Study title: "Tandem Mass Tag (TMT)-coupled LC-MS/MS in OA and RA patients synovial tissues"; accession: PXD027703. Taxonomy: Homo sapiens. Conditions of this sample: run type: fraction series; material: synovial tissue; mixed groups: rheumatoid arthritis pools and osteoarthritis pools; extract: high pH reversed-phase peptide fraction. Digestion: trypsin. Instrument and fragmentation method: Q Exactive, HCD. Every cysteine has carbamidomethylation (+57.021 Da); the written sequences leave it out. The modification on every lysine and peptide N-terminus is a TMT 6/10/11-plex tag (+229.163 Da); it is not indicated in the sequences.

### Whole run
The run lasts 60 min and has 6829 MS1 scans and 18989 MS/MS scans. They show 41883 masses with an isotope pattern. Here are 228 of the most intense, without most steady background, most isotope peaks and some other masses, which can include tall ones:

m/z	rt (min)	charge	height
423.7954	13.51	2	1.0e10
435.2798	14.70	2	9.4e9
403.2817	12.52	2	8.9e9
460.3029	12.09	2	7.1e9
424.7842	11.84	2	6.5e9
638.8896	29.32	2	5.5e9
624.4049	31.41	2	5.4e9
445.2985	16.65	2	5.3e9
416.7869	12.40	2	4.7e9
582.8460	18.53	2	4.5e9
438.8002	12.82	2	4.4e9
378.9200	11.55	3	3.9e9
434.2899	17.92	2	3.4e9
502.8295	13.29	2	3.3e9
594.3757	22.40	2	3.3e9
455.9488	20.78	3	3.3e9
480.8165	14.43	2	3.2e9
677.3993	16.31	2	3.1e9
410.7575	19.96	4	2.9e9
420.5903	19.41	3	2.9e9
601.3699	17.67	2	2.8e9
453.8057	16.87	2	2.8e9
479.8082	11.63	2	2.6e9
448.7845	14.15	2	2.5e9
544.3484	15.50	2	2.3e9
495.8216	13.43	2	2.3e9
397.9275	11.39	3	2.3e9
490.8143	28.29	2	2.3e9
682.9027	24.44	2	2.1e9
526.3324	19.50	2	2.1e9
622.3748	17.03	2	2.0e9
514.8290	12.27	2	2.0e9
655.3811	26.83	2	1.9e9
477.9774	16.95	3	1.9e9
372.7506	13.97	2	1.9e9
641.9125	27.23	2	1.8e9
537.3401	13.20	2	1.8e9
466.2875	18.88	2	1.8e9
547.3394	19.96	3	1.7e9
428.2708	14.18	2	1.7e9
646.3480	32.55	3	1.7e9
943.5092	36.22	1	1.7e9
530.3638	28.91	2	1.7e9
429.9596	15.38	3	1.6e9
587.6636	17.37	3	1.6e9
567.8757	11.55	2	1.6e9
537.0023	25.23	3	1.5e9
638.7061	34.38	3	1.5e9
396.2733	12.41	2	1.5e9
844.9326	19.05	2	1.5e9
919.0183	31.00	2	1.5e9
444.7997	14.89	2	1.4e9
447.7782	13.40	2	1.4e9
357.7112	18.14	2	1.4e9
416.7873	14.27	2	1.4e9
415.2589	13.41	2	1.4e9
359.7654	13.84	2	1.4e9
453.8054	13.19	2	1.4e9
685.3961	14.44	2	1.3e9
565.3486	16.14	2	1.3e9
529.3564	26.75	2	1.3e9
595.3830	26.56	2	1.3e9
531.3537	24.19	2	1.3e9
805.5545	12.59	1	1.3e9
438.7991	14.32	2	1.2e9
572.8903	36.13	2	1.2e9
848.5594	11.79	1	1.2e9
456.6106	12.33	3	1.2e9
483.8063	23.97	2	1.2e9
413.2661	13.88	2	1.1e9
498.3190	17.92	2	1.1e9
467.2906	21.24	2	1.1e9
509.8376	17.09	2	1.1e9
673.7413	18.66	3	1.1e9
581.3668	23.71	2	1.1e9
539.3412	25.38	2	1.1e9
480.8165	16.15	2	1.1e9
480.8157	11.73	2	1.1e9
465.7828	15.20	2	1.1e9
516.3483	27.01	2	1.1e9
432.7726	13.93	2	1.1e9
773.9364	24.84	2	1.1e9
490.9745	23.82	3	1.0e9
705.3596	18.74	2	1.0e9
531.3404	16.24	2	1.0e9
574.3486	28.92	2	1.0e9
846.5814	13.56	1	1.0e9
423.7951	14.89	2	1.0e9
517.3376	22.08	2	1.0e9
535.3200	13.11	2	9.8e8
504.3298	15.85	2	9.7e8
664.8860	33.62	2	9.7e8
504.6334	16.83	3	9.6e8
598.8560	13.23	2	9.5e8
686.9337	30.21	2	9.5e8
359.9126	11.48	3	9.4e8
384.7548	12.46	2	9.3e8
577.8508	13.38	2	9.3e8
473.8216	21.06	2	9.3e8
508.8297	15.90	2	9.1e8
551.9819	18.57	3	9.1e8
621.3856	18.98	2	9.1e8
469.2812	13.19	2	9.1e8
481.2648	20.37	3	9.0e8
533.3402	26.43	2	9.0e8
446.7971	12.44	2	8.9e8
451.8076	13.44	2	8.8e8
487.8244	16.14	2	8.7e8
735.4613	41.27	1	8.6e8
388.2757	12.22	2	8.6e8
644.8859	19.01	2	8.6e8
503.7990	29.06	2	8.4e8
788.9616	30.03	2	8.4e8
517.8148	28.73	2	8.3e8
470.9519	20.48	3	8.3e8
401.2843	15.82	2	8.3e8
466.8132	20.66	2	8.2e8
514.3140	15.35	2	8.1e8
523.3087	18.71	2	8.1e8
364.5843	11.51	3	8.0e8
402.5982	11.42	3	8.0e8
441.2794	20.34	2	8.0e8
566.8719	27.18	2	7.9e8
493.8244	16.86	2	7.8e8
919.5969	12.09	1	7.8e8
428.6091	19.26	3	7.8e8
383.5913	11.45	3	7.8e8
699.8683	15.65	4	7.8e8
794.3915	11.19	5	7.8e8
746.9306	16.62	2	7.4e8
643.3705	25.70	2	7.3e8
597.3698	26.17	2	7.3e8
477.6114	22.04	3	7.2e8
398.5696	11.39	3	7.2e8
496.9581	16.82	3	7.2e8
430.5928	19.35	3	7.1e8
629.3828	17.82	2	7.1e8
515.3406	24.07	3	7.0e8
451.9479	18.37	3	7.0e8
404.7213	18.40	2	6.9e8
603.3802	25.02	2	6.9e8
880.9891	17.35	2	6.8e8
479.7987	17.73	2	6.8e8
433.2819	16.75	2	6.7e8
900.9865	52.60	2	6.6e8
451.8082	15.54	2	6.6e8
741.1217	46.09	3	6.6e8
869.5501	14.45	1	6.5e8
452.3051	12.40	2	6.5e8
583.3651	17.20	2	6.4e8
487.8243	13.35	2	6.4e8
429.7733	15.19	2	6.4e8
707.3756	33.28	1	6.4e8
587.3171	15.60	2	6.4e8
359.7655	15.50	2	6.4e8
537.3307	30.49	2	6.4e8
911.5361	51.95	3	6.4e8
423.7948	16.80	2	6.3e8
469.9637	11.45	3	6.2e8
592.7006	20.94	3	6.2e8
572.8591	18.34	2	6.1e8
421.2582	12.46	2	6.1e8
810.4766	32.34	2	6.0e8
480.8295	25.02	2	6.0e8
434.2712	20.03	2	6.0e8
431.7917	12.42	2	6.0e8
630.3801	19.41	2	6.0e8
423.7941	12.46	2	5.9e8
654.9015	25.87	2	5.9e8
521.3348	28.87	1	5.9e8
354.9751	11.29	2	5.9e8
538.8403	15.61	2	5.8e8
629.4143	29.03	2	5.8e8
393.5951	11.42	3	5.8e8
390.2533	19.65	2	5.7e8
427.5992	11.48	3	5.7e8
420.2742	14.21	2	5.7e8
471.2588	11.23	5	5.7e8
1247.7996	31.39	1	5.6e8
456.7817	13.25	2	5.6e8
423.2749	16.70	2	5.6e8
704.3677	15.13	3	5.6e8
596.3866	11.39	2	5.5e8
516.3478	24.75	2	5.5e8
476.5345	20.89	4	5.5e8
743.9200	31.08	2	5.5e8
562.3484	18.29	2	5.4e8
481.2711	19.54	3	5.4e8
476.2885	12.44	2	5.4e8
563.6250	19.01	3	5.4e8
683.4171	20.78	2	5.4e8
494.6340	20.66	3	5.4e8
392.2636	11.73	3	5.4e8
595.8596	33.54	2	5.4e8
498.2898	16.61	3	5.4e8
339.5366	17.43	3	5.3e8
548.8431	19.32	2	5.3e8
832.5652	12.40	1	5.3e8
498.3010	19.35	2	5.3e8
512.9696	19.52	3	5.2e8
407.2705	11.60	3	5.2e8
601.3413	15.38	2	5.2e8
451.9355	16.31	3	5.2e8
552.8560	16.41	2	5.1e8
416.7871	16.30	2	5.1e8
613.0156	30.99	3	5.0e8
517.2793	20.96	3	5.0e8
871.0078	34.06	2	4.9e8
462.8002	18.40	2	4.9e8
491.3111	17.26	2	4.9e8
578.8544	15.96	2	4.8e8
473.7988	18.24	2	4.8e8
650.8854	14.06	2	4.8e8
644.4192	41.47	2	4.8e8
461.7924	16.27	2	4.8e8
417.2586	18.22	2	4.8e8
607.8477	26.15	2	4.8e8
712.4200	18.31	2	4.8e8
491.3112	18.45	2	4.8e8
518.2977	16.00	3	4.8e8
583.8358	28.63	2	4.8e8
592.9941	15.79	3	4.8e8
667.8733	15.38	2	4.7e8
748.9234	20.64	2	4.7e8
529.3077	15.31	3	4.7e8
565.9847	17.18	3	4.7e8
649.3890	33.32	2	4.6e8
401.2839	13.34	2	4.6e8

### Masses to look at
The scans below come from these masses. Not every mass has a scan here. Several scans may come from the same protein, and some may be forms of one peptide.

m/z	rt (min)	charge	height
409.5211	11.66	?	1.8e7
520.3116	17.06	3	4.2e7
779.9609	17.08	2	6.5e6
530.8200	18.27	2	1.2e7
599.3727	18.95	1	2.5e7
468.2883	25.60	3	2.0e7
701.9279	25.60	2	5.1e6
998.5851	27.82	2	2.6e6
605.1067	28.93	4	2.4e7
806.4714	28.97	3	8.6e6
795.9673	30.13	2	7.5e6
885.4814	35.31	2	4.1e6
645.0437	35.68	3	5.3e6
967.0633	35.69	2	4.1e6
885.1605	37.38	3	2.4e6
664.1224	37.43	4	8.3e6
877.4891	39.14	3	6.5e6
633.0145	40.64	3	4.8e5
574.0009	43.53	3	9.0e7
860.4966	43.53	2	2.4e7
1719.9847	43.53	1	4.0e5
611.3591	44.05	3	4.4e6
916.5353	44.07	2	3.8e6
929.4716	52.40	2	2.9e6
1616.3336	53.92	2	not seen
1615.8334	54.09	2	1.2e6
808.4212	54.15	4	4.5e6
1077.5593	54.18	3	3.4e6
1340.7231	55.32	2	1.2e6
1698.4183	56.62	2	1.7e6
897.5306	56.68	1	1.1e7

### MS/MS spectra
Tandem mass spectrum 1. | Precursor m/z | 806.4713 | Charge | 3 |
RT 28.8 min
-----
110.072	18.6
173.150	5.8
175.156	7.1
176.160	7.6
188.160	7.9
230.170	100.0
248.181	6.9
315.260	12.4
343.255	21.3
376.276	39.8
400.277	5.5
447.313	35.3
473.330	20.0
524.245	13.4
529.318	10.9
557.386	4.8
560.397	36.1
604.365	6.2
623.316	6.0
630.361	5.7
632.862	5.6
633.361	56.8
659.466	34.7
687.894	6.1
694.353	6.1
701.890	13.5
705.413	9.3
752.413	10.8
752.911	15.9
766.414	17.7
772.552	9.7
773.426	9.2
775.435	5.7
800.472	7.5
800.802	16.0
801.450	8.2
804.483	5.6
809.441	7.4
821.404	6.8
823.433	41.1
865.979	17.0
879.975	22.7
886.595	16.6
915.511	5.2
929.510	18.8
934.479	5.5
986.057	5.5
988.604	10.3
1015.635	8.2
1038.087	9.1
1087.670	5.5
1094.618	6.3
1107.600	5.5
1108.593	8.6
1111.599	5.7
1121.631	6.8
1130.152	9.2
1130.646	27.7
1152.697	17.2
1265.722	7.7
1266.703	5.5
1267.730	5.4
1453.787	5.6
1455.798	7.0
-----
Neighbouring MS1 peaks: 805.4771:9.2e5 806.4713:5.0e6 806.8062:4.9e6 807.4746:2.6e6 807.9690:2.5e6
Peaks accounted for:
m/z 110.072: imm. H
m/z 230.170: cleaved tag
m/z 315.260: a(1)
m/z 343.255: b(1)
m/z 376.276: y(1)
m/z 400.277: b(2)
m/z 447.313: y(2)
m/z 529.318: b(3)
m/z 560.397: y(3)
m/z 630.361: b(4)
m/z 633.361: b(7)++
m/z 659.466: y(4)
m/z 701.890: b(8)++
m/z 766.414: b(9)++
m/z 772.552: y(5)
m/z 800.472: p-H2O+++
m/z 800.802: p-NH3+++
m/z 804.483: y(10)-NH3++
m/z 823.433: b(10)++
m/z 879.975: b(11)++
m/z 886.595: y(6)
m/z 929.510: b(12)++
m/z 986.057: b(13)++
m/z 1015.635: y(7)
m/z 1038.087: y(14)++
m/z 1152.697: y(8)
m/z 1265.722: b(7)
m/z 1267.730: y(9)
Suggested sequence: LGETYKDHENIVIAK
Confidence: 99%
Protein: Protein disulfide-isomerase (P4HB, P07237)

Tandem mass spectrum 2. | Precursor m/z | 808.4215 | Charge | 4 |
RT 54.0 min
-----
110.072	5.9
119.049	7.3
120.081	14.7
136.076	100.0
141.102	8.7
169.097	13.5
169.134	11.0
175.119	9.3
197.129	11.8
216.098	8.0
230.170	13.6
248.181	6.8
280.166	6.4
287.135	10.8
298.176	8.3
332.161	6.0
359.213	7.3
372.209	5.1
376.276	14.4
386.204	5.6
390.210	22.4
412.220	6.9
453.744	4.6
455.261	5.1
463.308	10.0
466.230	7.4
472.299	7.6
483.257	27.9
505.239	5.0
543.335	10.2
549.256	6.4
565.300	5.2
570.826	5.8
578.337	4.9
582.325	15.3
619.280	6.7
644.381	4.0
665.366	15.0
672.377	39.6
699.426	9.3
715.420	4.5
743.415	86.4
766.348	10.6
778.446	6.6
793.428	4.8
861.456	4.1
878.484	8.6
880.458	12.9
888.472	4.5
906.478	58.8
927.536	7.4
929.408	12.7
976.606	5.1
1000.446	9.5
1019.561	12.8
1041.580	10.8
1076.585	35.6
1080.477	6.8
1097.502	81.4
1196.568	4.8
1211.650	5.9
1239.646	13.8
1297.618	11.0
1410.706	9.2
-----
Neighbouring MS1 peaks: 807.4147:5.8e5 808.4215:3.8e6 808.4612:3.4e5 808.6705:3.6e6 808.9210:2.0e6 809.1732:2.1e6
Peaks accounted for:
m/z 120.081: imm. F
m/z 136.076: imm. Y
m/z 141.102: internal-PA-CO
m/z 169.097: internal-PA
m/z 169.134: internal-PV-CO
m/z 175.119: y(1)
m/z 197.129: internal-PV
m/z 216.098: internal-TN
m/z 230.170: cleaved tag
m/z 280.166: internal-PVT-H2O
m/z 287.135: internal-TNA
m/z 298.176: internal-PVT
m/z 332.161: internal-PAY
m/z 359.213: b(1)
m/z 386.204: internal-VTNA
m/z 390.210: y(3)
m/z 412.220: internal-PVTN
m/z 472.299: b(2)
m/z 483.257: internal-PVTNA
m/z 505.239: y(4)
m/z 543.335: b(3)
m/z 549.256: y(9)++
m/z 582.325: internal-PVTNAV
m/z 619.280: y(5)
m/z 644.381: a(4)
m/z 672.377: b(4)
m/z 715.420: a(5)
m/z 743.415: b(5)
m/z 766.348: y(6)
m/z 878.484: a(6)
m/z 888.472: b(6)-H2O
m/z 906.478: b(6)
m/z 929.408: y(7)
m/z 1000.446: y(8)
m/z 1019.561: b(7)
m/z 1076.585: b(8)
m/z 1080.477: y(9)-NH3
m/z 1097.502: y(9)
m/z 1196.568: y(10)
m/z 1211.650: a(9)
m/z 1239.646: b(9)
m/z 1297.618: y(11)
m/z 1410.706: y(12)
Suggested sequence: EIAEAYLGYPVTNAVITVPAYFNDSQR
Confidence: 99%
Protein: Heat shock 70 kDa protein 1A (HSPA1A, P0DMV8)

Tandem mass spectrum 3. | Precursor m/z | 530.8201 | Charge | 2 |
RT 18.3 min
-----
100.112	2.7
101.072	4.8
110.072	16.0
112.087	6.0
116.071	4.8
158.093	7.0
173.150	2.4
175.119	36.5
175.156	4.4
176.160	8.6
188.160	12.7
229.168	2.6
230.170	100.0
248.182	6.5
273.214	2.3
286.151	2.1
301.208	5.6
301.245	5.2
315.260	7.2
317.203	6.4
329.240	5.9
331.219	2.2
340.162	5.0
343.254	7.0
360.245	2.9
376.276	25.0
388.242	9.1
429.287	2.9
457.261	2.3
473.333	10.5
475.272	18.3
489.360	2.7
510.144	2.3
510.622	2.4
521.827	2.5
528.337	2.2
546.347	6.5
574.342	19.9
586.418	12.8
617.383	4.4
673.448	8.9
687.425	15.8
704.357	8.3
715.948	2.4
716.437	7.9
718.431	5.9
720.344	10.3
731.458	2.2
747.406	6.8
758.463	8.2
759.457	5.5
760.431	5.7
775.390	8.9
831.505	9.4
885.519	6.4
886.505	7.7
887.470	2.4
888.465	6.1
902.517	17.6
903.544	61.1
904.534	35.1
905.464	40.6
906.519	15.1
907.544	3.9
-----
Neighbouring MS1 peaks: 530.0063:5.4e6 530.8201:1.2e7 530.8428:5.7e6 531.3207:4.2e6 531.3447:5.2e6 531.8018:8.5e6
Peaks accounted for:
m/z 101.072: imm. Q
m/z 112.087: imm. R-NH3
m/z 158.093: y(1)-NH3
m/z 175.119: y(1)
m/z 230.170: cleaved tag
m/z 273.214: a(1)
m/z 286.151: y(2)-NH3
m/z 301.208: b(1)
m/z 360.245: a(2)
m/z 388.242: b(2)
m/z 457.261: b(3)-H2O
m/z 475.272: b(3)
m/z 546.347: a(4)
m/z 574.342: b(4)
m/z 687.425: b(5)
m/z 758.463: b(6)
m/z 760.431: y(7)
Suggested sequence: ASSVLAQR
Confidence: 99%
Protein: Etoposide-induced protein 2.4 homolog (EI24, O14681)

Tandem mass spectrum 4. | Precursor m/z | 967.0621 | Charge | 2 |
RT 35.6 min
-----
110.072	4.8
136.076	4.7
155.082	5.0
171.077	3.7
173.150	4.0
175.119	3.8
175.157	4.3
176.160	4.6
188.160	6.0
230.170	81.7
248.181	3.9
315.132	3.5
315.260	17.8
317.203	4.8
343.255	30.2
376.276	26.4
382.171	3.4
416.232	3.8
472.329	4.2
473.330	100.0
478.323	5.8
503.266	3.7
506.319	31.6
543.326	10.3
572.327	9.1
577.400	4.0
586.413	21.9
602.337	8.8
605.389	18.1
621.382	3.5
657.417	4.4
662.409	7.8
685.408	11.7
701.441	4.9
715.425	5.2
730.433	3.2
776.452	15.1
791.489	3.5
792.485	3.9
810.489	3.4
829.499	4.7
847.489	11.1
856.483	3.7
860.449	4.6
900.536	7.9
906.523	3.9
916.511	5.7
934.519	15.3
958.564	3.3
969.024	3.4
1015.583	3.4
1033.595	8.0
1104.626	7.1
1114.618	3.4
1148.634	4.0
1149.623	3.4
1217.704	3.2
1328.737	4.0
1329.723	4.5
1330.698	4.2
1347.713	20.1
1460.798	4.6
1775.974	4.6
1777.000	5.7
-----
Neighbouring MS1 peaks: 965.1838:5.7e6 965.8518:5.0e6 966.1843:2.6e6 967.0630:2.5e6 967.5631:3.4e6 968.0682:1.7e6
Peaks accounted for:
m/z 136.076: imm. Y
m/z 230.170: cleaved tag
m/z 315.132: internal-AQD
m/z 315.260: a(1)
m/z 343.255: b(1)
m/z 376.276: y(1)
m/z 473.330: y(2)
m/z 478.323: a(2)
m/z 506.319: b(2)
m/z 586.413: y(3)
m/z 605.389: b(3)
m/z 662.409: b(4)
m/z 701.441: y(4)
m/z 776.452: b(5)
m/z 829.499: y(5)
m/z 847.489: b(6)
m/z 900.536: y(6)
m/z 906.523: a(7)
m/z 916.511: b(7)-H2O
m/z 934.519: b(7)
m/z 1015.583: b(8)-H2O
m/z 1033.595: b(8)
m/z 1104.626: b(9)
m/z 1328.737: y(11)
m/z 1347.713: b(11)
m/z 1460.798: b(12)
Suggested sequence: IYVGNASVAQDIPK
Confidence: 99%
Protein: Dual specificity protein phosphatase 3 (DUSP3, P51452)

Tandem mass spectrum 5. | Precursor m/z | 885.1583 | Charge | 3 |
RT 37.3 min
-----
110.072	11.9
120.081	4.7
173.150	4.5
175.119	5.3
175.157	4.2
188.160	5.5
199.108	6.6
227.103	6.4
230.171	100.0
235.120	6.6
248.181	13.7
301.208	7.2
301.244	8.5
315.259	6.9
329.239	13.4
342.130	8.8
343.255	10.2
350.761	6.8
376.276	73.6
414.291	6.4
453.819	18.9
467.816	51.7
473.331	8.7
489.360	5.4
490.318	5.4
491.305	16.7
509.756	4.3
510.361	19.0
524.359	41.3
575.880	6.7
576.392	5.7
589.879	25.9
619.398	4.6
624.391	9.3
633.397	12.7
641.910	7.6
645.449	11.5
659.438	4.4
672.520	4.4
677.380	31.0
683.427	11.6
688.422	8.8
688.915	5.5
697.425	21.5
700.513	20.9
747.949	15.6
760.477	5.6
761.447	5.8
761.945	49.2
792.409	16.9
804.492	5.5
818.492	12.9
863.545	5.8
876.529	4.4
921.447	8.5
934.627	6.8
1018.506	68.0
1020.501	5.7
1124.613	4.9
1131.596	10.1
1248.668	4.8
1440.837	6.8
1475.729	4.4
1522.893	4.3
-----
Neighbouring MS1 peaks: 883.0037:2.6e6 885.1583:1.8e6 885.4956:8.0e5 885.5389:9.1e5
Peaks accounted for:
m/z 110.072: imm. H
m/z 199.108: internal-PE-CO
m/z 227.103: internal-PE
m/z 230.171: cleaved tag
m/z 235.120: internal-PH
m/z 315.259: a(1)
m/z 342.130: internal-PED
m/z 343.255: b(1)
m/z 350.761: b(2)++
m/z 376.276: y(1)
m/z 467.816: b(4)++
m/z 491.305: y(2)
m/z 509.756: y(6)++
m/z 524.359: b(5)++
m/z 589.879: b(6)++
m/z 624.391: b(7)-H2O++
m/z 633.397: b(7)++
m/z 672.520: a(2)
m/z 677.380: y(3)
m/z 688.422: b(8)-H2O++
m/z 688.915: b(8)-NH3++
m/z 697.425: b(8)++
m/z 700.513: b(2)
m/z 761.945: b(9)++
m/z 792.409: y(4)
m/z 818.492: b(10)++
m/z 921.447: y(5)
m/z 934.627: b(4)
m/z 1018.506: y(6)
m/z 1131.596: y(7)
m/z 1475.729: y(10)
m/z 1522.893: b(9)
Suggested sequence: IKPHLMSQELPEDWDK
Confidence: 99%
Protein: Protein disulfide-isomerase (P4HB, P07237)

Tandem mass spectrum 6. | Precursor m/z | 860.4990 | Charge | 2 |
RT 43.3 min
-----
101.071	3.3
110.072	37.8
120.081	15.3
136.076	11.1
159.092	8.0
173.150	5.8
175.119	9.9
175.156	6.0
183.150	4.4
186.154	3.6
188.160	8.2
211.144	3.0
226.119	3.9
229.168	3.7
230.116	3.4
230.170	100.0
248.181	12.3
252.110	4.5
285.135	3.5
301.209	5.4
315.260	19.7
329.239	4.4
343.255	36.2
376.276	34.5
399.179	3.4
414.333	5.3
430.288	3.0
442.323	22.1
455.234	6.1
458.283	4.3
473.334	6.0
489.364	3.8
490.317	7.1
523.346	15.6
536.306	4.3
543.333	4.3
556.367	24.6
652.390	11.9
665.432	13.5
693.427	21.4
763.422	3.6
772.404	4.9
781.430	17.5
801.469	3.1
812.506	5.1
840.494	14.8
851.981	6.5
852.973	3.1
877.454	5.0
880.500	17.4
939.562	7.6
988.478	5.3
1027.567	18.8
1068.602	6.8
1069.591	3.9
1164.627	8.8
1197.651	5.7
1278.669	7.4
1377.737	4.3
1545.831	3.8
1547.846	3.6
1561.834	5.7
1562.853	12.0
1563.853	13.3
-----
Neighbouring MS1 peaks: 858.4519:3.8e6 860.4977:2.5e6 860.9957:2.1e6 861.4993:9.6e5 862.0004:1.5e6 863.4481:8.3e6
Peaks accounted for:
m/z 110.072: imm. H
m/z 120.081: imm. F
m/z 230.170: cleaved tag
m/z 252.110: internal-NH
m/z 285.135: internal-HF
m/z 315.260: a(1)
m/z 343.255: b(1)
m/z 376.276: y(1)
m/z 399.179: internal-NHF
m/z 442.323: b(2)
m/z 523.346: y(2)
m/z 556.367: b(3)
m/z 652.390: y(3)
m/z 665.432: a(4)
m/z 693.427: b(4)
m/z 763.422: y(4)-H2O
m/z 781.430: y(4)
m/z 840.494: b(5)
m/z 851.981: p-NH3++
m/z 880.500: y(5)
m/z 939.562: b(6)
m/z 1027.567: y(6)
m/z 1068.602: b(7)
m/z 1164.627: y(7)
m/z 1197.651: b(8)
m/z 1278.669: y(8)
m/z 1377.737: y(9)
Suggested sequence: LVNHFVEEFK
Confidence: 99%
Protein: Heat shock 70 kDa protein 1A (HSPA1A, P0DMV8)

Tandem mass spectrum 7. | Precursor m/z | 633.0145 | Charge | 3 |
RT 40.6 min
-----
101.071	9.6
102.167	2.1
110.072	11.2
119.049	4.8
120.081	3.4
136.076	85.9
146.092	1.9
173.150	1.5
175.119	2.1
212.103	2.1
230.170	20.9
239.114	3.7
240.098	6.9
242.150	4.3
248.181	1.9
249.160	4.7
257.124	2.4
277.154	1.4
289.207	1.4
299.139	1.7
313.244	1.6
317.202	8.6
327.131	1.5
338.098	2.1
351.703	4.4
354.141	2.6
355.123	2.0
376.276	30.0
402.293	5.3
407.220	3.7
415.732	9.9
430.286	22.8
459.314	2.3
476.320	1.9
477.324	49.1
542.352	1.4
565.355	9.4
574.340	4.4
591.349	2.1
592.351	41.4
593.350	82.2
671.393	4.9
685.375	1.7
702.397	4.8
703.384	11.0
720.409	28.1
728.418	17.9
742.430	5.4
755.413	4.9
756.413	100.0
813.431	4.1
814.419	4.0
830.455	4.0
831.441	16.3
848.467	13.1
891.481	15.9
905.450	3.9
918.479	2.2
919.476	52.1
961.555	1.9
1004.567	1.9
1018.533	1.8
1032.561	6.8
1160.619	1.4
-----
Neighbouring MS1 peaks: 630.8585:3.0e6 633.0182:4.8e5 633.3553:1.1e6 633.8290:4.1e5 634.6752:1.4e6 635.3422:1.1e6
Peaks accounted for:
m/z 101.071: imm. Q
m/z 110.072: imm. H
m/z 175.119: y(1)
m/z 230.170: cleaved tag
m/z 542.352: b(3)
m/z 671.393: b(4)
m/z 742.430: b(5)
m/z 905.450: y(8)
m/z 1018.533: y(9)
m/z 1032.561: b(8)-NH3
m/z 1160.619: b(9)-NH3
Suggested sequence: AQLEAHLGQVMESVR
Confidence: 90%
Protein: Golgin subfamily A member 2 (GOLGA2, Q08379)

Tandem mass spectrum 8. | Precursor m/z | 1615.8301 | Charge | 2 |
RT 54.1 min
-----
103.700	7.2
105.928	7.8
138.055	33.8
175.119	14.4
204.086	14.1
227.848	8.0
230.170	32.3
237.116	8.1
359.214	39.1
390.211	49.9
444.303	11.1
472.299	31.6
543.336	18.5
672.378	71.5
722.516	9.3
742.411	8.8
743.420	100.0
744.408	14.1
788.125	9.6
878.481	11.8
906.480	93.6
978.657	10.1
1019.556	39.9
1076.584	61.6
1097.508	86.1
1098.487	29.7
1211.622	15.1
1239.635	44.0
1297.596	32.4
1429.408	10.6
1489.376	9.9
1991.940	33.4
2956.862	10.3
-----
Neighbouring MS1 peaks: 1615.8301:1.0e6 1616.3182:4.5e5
The same neutral mass as scan 2, in a different charge state and at about the same time. Recurring here: scan 2's b(5), b(6), b(7), b(8), b(9), y(1), y(3) and y(9).
Peaks accounted for:
m/z 175.119: y(1)
m/z 230.170: cleaved tag
m/z 359.214: b(1)
m/z 390.211: y(3)
m/z 444.303: a(2)
m/z 472.299: b(2)
m/z 543.336: b(3)
m/z 672.378: b(4)
m/z 743.420: b(5)
m/z 878.481: a(6)
m/z 906.480: b(6)
m/z 1019.556: b(7)
m/z 1076.584: b(8)
m/z 1097.508: y(9)
m/z 1239.635: b(9)
Suggested sequence: EIAEAYLGYPVTNAVITVPAYFNDSQR
Confidence: 99%
Protein: Heat shock 70 kDa protein 1A (HSPA1A, P0DMV8)

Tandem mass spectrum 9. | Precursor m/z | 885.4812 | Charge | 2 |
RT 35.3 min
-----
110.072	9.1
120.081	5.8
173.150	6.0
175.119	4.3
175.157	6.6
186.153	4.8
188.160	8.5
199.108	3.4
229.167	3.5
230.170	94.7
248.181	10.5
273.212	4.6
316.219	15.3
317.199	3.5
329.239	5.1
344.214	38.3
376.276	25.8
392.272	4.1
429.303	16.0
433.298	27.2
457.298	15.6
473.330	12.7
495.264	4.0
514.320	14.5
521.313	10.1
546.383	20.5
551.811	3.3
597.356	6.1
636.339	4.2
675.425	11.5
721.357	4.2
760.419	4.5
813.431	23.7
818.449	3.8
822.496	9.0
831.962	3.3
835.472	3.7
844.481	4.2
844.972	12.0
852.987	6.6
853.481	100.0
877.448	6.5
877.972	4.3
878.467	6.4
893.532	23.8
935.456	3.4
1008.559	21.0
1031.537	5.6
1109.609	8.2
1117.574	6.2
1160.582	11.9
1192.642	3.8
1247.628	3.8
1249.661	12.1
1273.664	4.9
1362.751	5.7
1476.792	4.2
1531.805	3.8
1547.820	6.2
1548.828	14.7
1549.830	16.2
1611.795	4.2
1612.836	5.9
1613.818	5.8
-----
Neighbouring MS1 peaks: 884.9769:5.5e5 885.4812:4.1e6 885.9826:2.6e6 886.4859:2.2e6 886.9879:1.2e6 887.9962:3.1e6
Peaks accounted for:
m/z 120.081: imm. F
m/z 230.170: cleaved tag
m/z 316.219: a(1)
m/z 344.214: b(1)
m/z 376.276: y(1)
m/z 429.303: a(2)
m/z 433.298: y(2)
m/z 457.298: b(2)
m/z 514.320: b(3)
m/z 546.383: y(3)
m/z 597.356: b(4)-CH4SO
m/z 675.425: y(4)
m/z 813.431: b(6)-CH4SO
m/z 822.496: y(5)
m/z 853.481: p-CH4SO++
m/z 893.532: y(6)
m/z 1008.559: y(7)
m/z 1031.537: b(8)-CH4SO
m/z 1109.609: y(8)
m/z 1160.582: b(9)-CH4SO
m/z 1192.642: y(9)-CH4SO
m/z 1249.661: y(10)-CH4SO
m/z 1273.664: b(10)-CH4SO
m/z 1362.751: y(11)-CH4SO
Suggested sequence: NLGM[Oxidation]TDAFELGK
Confidence: 99%
Protein: Serpin B6 (SERPINB6, P35237)

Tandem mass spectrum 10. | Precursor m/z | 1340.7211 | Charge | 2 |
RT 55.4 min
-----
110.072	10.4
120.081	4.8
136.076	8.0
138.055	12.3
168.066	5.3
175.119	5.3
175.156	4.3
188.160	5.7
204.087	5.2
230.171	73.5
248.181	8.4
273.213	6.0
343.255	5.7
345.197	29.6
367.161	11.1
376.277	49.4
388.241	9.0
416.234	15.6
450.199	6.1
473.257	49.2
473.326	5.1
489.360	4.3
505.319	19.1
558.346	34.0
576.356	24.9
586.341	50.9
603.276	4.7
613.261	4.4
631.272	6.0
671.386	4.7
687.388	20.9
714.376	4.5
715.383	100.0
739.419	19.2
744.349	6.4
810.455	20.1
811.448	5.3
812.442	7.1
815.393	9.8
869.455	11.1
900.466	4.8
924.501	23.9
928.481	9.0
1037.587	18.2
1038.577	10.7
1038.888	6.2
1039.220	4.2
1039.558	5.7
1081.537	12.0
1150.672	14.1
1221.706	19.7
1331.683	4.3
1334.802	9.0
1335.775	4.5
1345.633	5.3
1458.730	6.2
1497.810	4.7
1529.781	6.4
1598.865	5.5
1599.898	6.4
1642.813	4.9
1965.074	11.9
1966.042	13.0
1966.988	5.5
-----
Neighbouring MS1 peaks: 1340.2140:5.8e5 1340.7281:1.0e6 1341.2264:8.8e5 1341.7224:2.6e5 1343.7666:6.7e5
Peaks accounted for:
m/z 136.076: imm. Y
m/z 230.171: cleaved tag
m/z 345.197: b(1)
m/z 367.161: internal-PGPD
m/z 376.277: y(1)
m/z 388.241: a(2)
m/z 416.234: b(2)
m/z 473.257: b(3)
m/z 505.319: y(2)
m/z 558.346: y(3)-H2O
m/z 576.356: y(3)
m/z 586.341: b(4)
m/z 631.272: internal-PGPDTY
m/z 687.388: a(5)
m/z 715.383: b(5)
m/z 739.419: y(4)
m/z 810.455: y(5)
m/z 812.442: b(6)
m/z 869.455: b(7)
m/z 924.501: y(6)
m/z 1037.587: y(7)
m/z 1081.537: b(9)
m/z 1150.672: y(8)
m/z 1221.706: y(9)
m/z 1334.802: y(10)
m/z 1458.730: b(12)
m/z 1529.781: b(13)
m/z 1965.074: y(16)
Suggested sequence: DAGIEPGPDTYLALLNAYAEK picked at isotope +1
Confidence: 99%
Protein: Leucine-rich PPR motif-containing protein, mitochondrial (LRPPRC, P42704)

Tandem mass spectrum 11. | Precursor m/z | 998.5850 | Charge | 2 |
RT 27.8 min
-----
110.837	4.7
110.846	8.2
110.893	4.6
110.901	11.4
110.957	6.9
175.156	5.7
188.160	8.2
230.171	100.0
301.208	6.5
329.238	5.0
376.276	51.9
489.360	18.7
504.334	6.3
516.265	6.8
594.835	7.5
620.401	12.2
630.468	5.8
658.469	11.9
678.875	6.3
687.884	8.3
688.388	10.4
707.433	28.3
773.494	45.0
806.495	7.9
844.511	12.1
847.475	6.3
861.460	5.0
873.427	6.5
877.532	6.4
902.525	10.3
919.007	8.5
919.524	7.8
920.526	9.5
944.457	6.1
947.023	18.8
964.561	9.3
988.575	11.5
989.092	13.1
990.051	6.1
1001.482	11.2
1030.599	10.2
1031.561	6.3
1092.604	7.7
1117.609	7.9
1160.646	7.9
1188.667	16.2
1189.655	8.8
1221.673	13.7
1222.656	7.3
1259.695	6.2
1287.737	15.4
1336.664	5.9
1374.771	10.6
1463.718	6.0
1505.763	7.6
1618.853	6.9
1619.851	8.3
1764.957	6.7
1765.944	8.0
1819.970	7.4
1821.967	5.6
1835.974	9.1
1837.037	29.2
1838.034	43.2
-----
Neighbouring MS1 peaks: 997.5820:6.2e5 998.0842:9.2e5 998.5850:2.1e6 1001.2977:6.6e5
Peaks accounted for:
m/z 230.171: cleaved tag
m/z 301.208: b(1)
m/z 376.276: y(1)
m/z 489.360: y(2)
m/z 594.835: b(7)++
m/z 620.401: y(3)
m/z 630.468: a(2)
m/z 658.469: b(2)
m/z 678.875: b(9)-H2O++
m/z 687.884: b(9)++
m/z 688.388: b(9)++ iso1
m/z 707.433: y(4)
m/z 773.494: b(3)
m/z 806.495: y(5)
m/z 847.475: y(11)++
m/z 877.532: y(6)
m/z 902.525: b(4)
m/z 964.561: y(7)
m/z 988.575: p-H2O++
m/z 1030.599: b(5)
m/z 1117.609: b(6)
m/z 1188.667: b(7)
m/z 1221.673: y(9)
m/z 1287.737: b(8)
m/z 1374.771: b(9)
Suggested sequence: AKDEQSAVSMLK picked at isotope +2
Confidence: 99%
Protein: Spectrin beta chain, non-erythrocytic 1 (SPTBN1, Q01082)

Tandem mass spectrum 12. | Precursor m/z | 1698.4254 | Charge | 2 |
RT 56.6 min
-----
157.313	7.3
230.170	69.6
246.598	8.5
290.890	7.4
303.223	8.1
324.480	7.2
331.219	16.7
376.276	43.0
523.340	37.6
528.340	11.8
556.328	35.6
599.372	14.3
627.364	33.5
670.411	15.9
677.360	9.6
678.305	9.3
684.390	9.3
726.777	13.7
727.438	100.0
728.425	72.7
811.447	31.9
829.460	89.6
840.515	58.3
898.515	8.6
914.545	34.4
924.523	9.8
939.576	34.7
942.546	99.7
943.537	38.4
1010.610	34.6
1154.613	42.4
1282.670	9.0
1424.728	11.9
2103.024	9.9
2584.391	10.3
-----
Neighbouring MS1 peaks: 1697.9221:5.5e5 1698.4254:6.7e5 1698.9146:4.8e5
Peaks accounted for:
m/z 230.170: cleaved tag
m/z 303.223: a(1)
m/z 331.219: b(1)
m/z 376.276: y(1)
m/z 523.340: y(2)
m/z 556.328: b(4)
m/z 599.372: a(5)
m/z 627.364: b(5)
m/z 670.411: y(3)
m/z 727.438: y(4)
m/z 728.425: b(6)
m/z 811.447: b(7)-H2O
m/z 829.460: b(7)
m/z 840.515: y(5)
m/z 914.545: a(8)
m/z 924.523: b(8)-H2O
m/z 939.576: y(6)
m/z 942.546: b(8)
m/z 1010.610: y(7)
m/z 1154.613: b(10)
m/z 1282.670: b(12)
Suggested sequence: TGPAATTLPDGAAAESLVESSEVAVIGFFK picked at isotope +2
Confidence: 99%
Protein: Protein disulfide-isomerase (P4HB, P07237)

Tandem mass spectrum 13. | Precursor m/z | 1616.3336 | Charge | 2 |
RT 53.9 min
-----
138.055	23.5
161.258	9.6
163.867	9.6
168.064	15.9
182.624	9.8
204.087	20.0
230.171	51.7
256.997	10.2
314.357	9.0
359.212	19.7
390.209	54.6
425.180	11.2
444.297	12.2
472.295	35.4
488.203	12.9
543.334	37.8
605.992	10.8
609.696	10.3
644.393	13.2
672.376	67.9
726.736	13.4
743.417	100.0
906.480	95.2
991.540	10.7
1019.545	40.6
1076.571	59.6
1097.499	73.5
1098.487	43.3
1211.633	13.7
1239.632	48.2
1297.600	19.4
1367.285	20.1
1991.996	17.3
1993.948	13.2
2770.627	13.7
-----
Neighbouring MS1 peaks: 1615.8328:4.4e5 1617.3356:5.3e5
Peaks accounted for:
m/z 230.171: cleaved tag
m/z 359.212: b(1)
m/z 390.209: y(3)
m/z 425.180: internal-YFN
m/z 444.297: a(2)
m/z 472.295: b(2)
m/z 488.203: y(4)-NH3
m/z 543.334: b(3)
m/z 672.376: b(4)
m/z 743.417: b(5)
m/z 906.480: b(6)
m/z 1019.545: b(7)
m/z 1076.571: b(8)
m/z 1097.499: y(9)
m/z 1239.632: b(9)
m/z 1297.600: y(11)
m/z 1991.996: y(18)
Suggested sequence: EIAEAYLGYPVTNAVITVPAYFNDSQR picked at isotope +1
Confidence: 90%
Protein: Heat shock 70 kDa protein 1A (HSPA1A, P0DMV8)

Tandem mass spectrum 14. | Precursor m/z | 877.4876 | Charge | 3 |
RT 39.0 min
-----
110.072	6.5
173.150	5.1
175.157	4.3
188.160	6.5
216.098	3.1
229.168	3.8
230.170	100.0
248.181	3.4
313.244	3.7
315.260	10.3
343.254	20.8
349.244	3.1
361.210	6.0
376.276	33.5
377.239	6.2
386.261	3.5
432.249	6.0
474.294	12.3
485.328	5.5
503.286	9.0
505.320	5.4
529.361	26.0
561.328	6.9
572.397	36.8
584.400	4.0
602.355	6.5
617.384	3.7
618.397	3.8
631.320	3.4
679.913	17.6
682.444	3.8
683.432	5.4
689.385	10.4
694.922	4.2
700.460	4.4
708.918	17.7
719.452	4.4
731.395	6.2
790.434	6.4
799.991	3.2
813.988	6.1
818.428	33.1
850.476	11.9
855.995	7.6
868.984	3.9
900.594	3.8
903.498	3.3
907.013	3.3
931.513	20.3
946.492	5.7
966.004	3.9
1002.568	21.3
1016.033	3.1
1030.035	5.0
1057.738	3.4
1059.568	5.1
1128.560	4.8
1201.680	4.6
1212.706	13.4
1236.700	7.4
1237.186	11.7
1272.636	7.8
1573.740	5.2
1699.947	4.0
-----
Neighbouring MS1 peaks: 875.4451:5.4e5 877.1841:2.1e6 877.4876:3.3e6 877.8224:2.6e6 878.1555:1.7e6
Peaks accounted for:
m/z 216.098: internal-SQ
m/z 230.170: cleaved tag
m/z 315.260: a(1)
m/z 343.254: b(1)
m/z 376.276: y(1)
m/z 474.294: b(2)
m/z 529.361: y(5)++
m/z 561.328: b(3)
m/z 572.397: y(3)
m/z 679.913: y(7)++
m/z 682.444: y(4)-H2O
m/z 683.432: y(4)-NH3
m/z 689.385: b(4)
m/z 700.460: y(4)
m/z 790.434: a(5)
m/z 818.428: b(5)
m/z 850.476: y(10)++
m/z 907.013: y(11)++
m/z 931.513: b(6)
m/z 966.004: b(12)++
m/z 1030.035: b(13)++
m/z 1272.636: b(9)
m/z 1573.740: b(11)
m/z 1699.947: y(10)
Suggested sequence: LMSQELPEDWDKQPVK
Confidence: 99%
Protein: Protein disulfide-isomerase (P4HB, P07237)

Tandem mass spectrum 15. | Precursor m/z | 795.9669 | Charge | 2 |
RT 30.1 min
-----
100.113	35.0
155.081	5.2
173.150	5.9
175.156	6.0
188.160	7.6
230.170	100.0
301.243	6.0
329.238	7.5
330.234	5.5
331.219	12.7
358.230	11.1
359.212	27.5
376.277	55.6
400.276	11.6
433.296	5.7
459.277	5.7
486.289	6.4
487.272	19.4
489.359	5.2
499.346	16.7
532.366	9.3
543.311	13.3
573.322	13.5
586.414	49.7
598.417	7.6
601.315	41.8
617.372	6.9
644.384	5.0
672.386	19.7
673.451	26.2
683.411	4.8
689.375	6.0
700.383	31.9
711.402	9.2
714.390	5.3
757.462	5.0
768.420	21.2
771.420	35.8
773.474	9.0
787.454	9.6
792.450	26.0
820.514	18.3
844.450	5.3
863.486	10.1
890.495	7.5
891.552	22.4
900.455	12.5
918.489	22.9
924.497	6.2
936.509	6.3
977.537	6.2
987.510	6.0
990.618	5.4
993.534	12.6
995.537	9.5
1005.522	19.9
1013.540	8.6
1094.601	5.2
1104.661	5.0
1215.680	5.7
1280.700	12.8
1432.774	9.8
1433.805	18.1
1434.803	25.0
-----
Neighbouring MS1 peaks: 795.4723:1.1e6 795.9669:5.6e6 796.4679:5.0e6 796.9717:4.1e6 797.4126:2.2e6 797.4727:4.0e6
Peaks accounted for:
m/z 230.170: cleaved tag
m/z 331.219: a(1)
m/z 359.212: b(1)
m/z 376.277: y(1)
m/z 459.277: a(2)
m/z 487.272: b(2)
m/z 489.359: y(2)
m/z 573.322: a(3)
m/z 586.414: y(3)
m/z 601.315: b(3)
m/z 672.386: a(4)
m/z 673.451: y(4)
m/z 700.383: b(4)
m/z 771.420: b(5)
m/z 787.454: p-NH3++
m/z 820.514: y(5)
m/z 890.495: a(6)
m/z 891.552: y(6)
m/z 918.489: b(6)
m/z 987.510: b(7)-H2O
m/z 990.618: y(7)
m/z 1005.522: b(7)
m/z 1104.661: y(8)
Suggested sequence: EQNVAFSPLK
Confidence: 99%
Protein: Dihydropyrimidine dehydrogenase [NADP(+)] (DPYD, Q12882)

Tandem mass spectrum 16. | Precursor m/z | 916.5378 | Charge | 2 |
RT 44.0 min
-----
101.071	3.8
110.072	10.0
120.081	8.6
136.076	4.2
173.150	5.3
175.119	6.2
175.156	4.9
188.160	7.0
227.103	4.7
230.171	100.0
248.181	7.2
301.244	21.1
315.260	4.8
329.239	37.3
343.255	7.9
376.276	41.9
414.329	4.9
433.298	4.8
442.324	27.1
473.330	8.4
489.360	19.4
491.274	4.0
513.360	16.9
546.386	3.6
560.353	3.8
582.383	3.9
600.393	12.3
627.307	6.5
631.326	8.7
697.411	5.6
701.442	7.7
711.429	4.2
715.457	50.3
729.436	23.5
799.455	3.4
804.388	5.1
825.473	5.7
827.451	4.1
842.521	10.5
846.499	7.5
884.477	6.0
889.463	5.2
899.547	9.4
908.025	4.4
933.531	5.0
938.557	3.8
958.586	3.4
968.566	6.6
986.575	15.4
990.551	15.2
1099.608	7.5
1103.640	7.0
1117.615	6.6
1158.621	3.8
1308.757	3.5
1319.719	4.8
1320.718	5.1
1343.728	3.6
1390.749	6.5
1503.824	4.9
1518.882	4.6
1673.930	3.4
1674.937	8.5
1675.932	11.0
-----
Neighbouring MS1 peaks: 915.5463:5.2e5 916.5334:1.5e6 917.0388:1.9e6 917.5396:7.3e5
Peaks accounted for:
m/z 227.103: internal-PE
m/z 230.171: cleaved tag
m/z 301.244: a(1)
m/z 329.239: b(1)
m/z 376.276: y(1)
m/z 414.329: a(2)
m/z 442.324: b(2)
m/z 489.360: y(2)
m/z 513.360: b(3)
m/z 582.383: b(4)-H2O
m/z 600.393: b(4)
m/z 701.442: a(5)
m/z 711.429: b(5)-H2O
m/z 715.457: y(4)
m/z 729.436: b(5)
m/z 842.521: b(6)
m/z 846.499: y(5)
m/z 899.547: b(7)
m/z 908.025: p-NH3++
m/z 933.531: y(6)
m/z 968.566: b(8)-H2O
m/z 986.575: b(8)
m/z 990.551: y(7)
m/z 1099.608: b(9)-H2O
m/z 1103.640: y(8)
m/z 1117.615: b(9)
m/z 1319.719: y(10)
m/z 1320.718: y(10) iso1
m/z 1390.749: y(11)
m/z 1503.824: y(12)
Suggested sequence: VIASELGSMPELK
Confidence: 99%
Protein: Leucine--tRNA ligase, cytoplasmic (LARS1, Q9P2J5)

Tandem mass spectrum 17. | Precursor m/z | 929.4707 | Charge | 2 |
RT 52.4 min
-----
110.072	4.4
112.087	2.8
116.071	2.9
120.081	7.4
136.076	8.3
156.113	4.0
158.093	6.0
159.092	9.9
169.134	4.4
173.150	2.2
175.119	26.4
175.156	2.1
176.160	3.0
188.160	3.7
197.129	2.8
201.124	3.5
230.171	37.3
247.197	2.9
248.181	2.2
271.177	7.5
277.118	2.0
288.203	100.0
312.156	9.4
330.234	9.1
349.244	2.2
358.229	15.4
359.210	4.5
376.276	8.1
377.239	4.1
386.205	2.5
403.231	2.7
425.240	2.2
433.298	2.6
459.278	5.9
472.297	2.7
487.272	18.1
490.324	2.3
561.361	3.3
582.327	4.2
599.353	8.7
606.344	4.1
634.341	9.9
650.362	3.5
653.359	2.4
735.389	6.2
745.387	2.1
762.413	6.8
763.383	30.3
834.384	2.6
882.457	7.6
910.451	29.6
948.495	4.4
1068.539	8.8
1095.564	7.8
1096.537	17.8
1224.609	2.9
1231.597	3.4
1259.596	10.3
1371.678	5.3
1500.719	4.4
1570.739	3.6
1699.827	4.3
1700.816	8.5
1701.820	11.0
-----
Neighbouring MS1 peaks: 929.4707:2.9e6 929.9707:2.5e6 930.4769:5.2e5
Peaks accounted for:
m/z 112.087: imm. R-NH3
m/z 120.081: imm. F
m/z 136.076: imm. Y
m/z 158.093: y(1)-NH3
m/z 159.092: imm. W
m/z 169.134: internal-PV-CO
m/z 175.119: y(1)
m/z 197.129: internal-PV
m/z 230.171: cleaved tag
m/z 271.177: y(2)-NH3
m/z 277.118: internal-EF
m/z 288.203: y(2)
m/z 312.156: internal-PVD
m/z 330.234: a(1)
m/z 358.229: b(1)
m/z 386.205: y(3)-NH3
m/z 403.231: y(3)
m/z 425.240: internal-PVDL
m/z 459.278: a(2)
m/z 487.272: b(2)
m/z 582.327: y(5)-NH3
m/z 599.353: y(5)
m/z 606.344: a(3)
m/z 634.341: b(3)
m/z 735.389: a(4)
m/z 745.387: y(6)-NH3
m/z 762.413: y(6)
m/z 763.383: b(4)
m/z 882.457: a(5)
m/z 910.451: b(5)
m/z 948.495: y(7)
m/z 1068.539: a(6)
m/z 1095.564: y(8)
m/z 1096.537: b(6)
m/z 1224.609: y(9)
m/z 1231.597: a(7)
m/z 1259.596: b(7)
m/z 1371.678: y(10)
m/z 1500.719: y(11)
m/z 1570.739: b(10)
Suggested sequence: QEFEFWYPVDLR
Confidence: 99%
Protein: Leucine--tRNA ligase, cytoplasmic (LARS1, Q9P2J5)

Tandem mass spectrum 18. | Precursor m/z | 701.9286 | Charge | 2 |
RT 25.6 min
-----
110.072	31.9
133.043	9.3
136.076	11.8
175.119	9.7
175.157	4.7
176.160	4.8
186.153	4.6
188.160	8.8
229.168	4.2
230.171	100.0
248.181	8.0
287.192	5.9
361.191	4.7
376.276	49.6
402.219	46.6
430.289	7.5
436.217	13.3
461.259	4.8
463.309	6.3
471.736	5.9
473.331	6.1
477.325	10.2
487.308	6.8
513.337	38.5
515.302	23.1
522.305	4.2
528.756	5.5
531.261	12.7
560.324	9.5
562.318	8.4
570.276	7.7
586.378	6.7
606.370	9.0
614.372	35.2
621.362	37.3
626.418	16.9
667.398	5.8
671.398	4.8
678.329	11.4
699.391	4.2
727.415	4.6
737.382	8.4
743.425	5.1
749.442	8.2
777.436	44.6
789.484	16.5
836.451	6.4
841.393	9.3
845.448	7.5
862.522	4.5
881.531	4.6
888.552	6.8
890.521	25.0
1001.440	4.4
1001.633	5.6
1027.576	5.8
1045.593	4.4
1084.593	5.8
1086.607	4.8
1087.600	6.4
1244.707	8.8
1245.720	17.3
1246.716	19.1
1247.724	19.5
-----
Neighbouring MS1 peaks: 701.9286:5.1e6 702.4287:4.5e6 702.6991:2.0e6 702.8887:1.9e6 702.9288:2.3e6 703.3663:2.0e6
Peaks accounted for:
m/z 110.072: imm. H
m/z 136.076: imm. Y
m/z 230.171: cleaved tag
m/z 287.192: b(1)
m/z 376.276: y(1)
m/z 402.219: b(2)
m/z 487.308: a(3)
m/z 513.337: y(2)
m/z 515.302: b(3)
m/z 586.378: a(4)
m/z 614.372: b(4)
m/z 626.418: y(3)
m/z 749.442: a(5)
m/z 777.436: b(5)
m/z 789.484: y(4)
m/z 862.522: a(6)
m/z 888.552: y(5)
m/z 890.521: b(6)
m/z 1001.633: y(6)
m/z 1027.576: b(7)
Suggested sequence: GDIVYIHK
Confidence: 99%
Protein: Vinexin (SORBS3, O60504)

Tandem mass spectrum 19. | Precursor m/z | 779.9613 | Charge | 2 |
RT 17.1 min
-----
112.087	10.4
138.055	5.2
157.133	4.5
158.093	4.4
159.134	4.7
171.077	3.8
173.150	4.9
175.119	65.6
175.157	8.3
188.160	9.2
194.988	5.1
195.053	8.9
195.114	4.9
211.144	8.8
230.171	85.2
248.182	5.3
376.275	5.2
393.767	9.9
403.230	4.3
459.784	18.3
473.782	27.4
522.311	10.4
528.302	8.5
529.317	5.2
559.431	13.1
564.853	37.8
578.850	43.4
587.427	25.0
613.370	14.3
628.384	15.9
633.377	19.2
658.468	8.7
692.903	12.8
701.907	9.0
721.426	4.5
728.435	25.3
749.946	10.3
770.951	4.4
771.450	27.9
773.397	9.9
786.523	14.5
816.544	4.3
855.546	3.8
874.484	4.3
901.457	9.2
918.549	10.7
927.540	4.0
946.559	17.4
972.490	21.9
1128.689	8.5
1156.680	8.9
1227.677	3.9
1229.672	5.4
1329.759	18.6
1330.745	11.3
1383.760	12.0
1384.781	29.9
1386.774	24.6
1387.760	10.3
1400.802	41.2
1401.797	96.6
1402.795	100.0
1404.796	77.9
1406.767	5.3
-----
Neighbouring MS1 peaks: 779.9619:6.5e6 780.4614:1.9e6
Peaks accounted for:
m/z 112.087: imm. R-NH3
m/z 158.093: y(1)-NH3
m/z 175.119: y(1)
m/z 230.171: cleaved tag
m/z 403.230: y(3)
m/z 473.782: b(4)++
m/z 522.311: b(5)++
m/z 559.431: a(1)
m/z 578.850: b(6)++
m/z 587.427: b(1)
m/z 613.370: y(5)
m/z 628.384: b(7)++
m/z 658.468: b(2)
m/z 692.903: b(8)++
m/z 770.951: p-H2O++
m/z 771.450: p-NH3++
m/z 773.397: y(6)
m/z 786.523: b(3)
m/z 901.457: y(7)
m/z 946.559: b(4)
m/z 972.490: y(8)
m/z 1156.680: b(6)
m/z 1384.781: b(8)
Suggested sequence: KAQCPIVER
Confidence: 99%
Protein: Small ribosomal subunit protein uS7 (RPS5, P46782)

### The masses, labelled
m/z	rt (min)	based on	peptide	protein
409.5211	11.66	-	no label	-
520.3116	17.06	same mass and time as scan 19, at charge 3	KAQCPIVER	RPS5
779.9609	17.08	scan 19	KAQCPIVER	RPS5
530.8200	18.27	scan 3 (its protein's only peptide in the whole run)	ASSVLAQR	EI24 (rests on one peptide)
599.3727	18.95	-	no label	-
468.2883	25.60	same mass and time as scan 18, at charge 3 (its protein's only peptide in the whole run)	GDIVYIHK	SORBS3 (rests on one peptide)
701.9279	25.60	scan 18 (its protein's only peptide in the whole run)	GDIVYIHK	SORBS3 (rests on one peptide)
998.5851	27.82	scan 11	AKDEQSAVSMLK picked at isotope +2	SPTBN1
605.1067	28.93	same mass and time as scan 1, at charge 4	LGETYKDHENIVIAK	P4HB
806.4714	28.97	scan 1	LGETYKDHENIVIAK	P4HB
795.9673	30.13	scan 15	EQNVAFSPLK	DPYD
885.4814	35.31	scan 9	NLGM[Oxidation]TDAFELGK	SERPINB6
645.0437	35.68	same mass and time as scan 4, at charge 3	IYVGNASVAQDIPK	DUSP3
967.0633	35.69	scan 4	IYVGNASVAQDIPK	DUSP3
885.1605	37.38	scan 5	IKPHLMSQELPEDWDK	P4HB
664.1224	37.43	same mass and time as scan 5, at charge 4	IKPHLMSQELPEDWDK	P4HB
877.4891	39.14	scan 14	LMSQELPEDWDKQPVK	P4HB
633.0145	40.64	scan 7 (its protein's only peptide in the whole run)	AQLEAHLGQVMESVR	GOLGA2 (rests on one peptide)
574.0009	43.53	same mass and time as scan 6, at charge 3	LVNHFVEEFK	HSPA1A
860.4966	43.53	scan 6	LVNHFVEEFK	HSPA1A
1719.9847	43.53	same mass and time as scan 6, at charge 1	LVNHFVEEFK	HSPA1A
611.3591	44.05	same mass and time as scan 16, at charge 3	VIASELGSMPELK	LARS1
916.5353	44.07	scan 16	VIASELGSMPELK	LARS1
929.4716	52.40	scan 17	QEFEFWYPVDLR	LARS1
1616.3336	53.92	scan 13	EIAEAYLGYPVTNAVITVPAYFNDSQR picked at isotope +1	HSPA1A
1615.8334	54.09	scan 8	EIAEAYLGYPVTNAVITVPAYFNDSQR	HSPA1A
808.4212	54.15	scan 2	EIAEAYLGYPVTNAVITVPAYFNDSQR	HSPA1A
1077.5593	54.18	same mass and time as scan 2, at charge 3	EIAEAYLGYPVTNAVITVPAYFNDSQR	HSPA1A
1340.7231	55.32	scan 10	DAGIEPGPDTYLALLNAYAEK picked at isotope +1	LRPPRC
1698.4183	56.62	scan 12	TGPAATTLPDGAAAESLVESSEVAVIGFFK picked at isotope +2	P4HB
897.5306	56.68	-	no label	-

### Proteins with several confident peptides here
- Scans 1, 5, 12 and 14: 4 peptides of Protein disulfide-isomerase (P4HB, P07237). These scans cover residues 133-162, 351-370 and 410-424 of its 508 residues.
- Scans 2, 6, 8 and 13: 2 peptides of Heat shock 70 kDa protein 1A (HSPA1A, P0DMV8). These scans cover residues 129-155 and 237-246 of its 641 residues.
- Scans 16 and 17: 2 peptides of Leucine--tRNA ligase, cytoplasmic (LARS1, Q9P2J5). These scans cover residues 660-671 and 971-983 of its 1176 residues.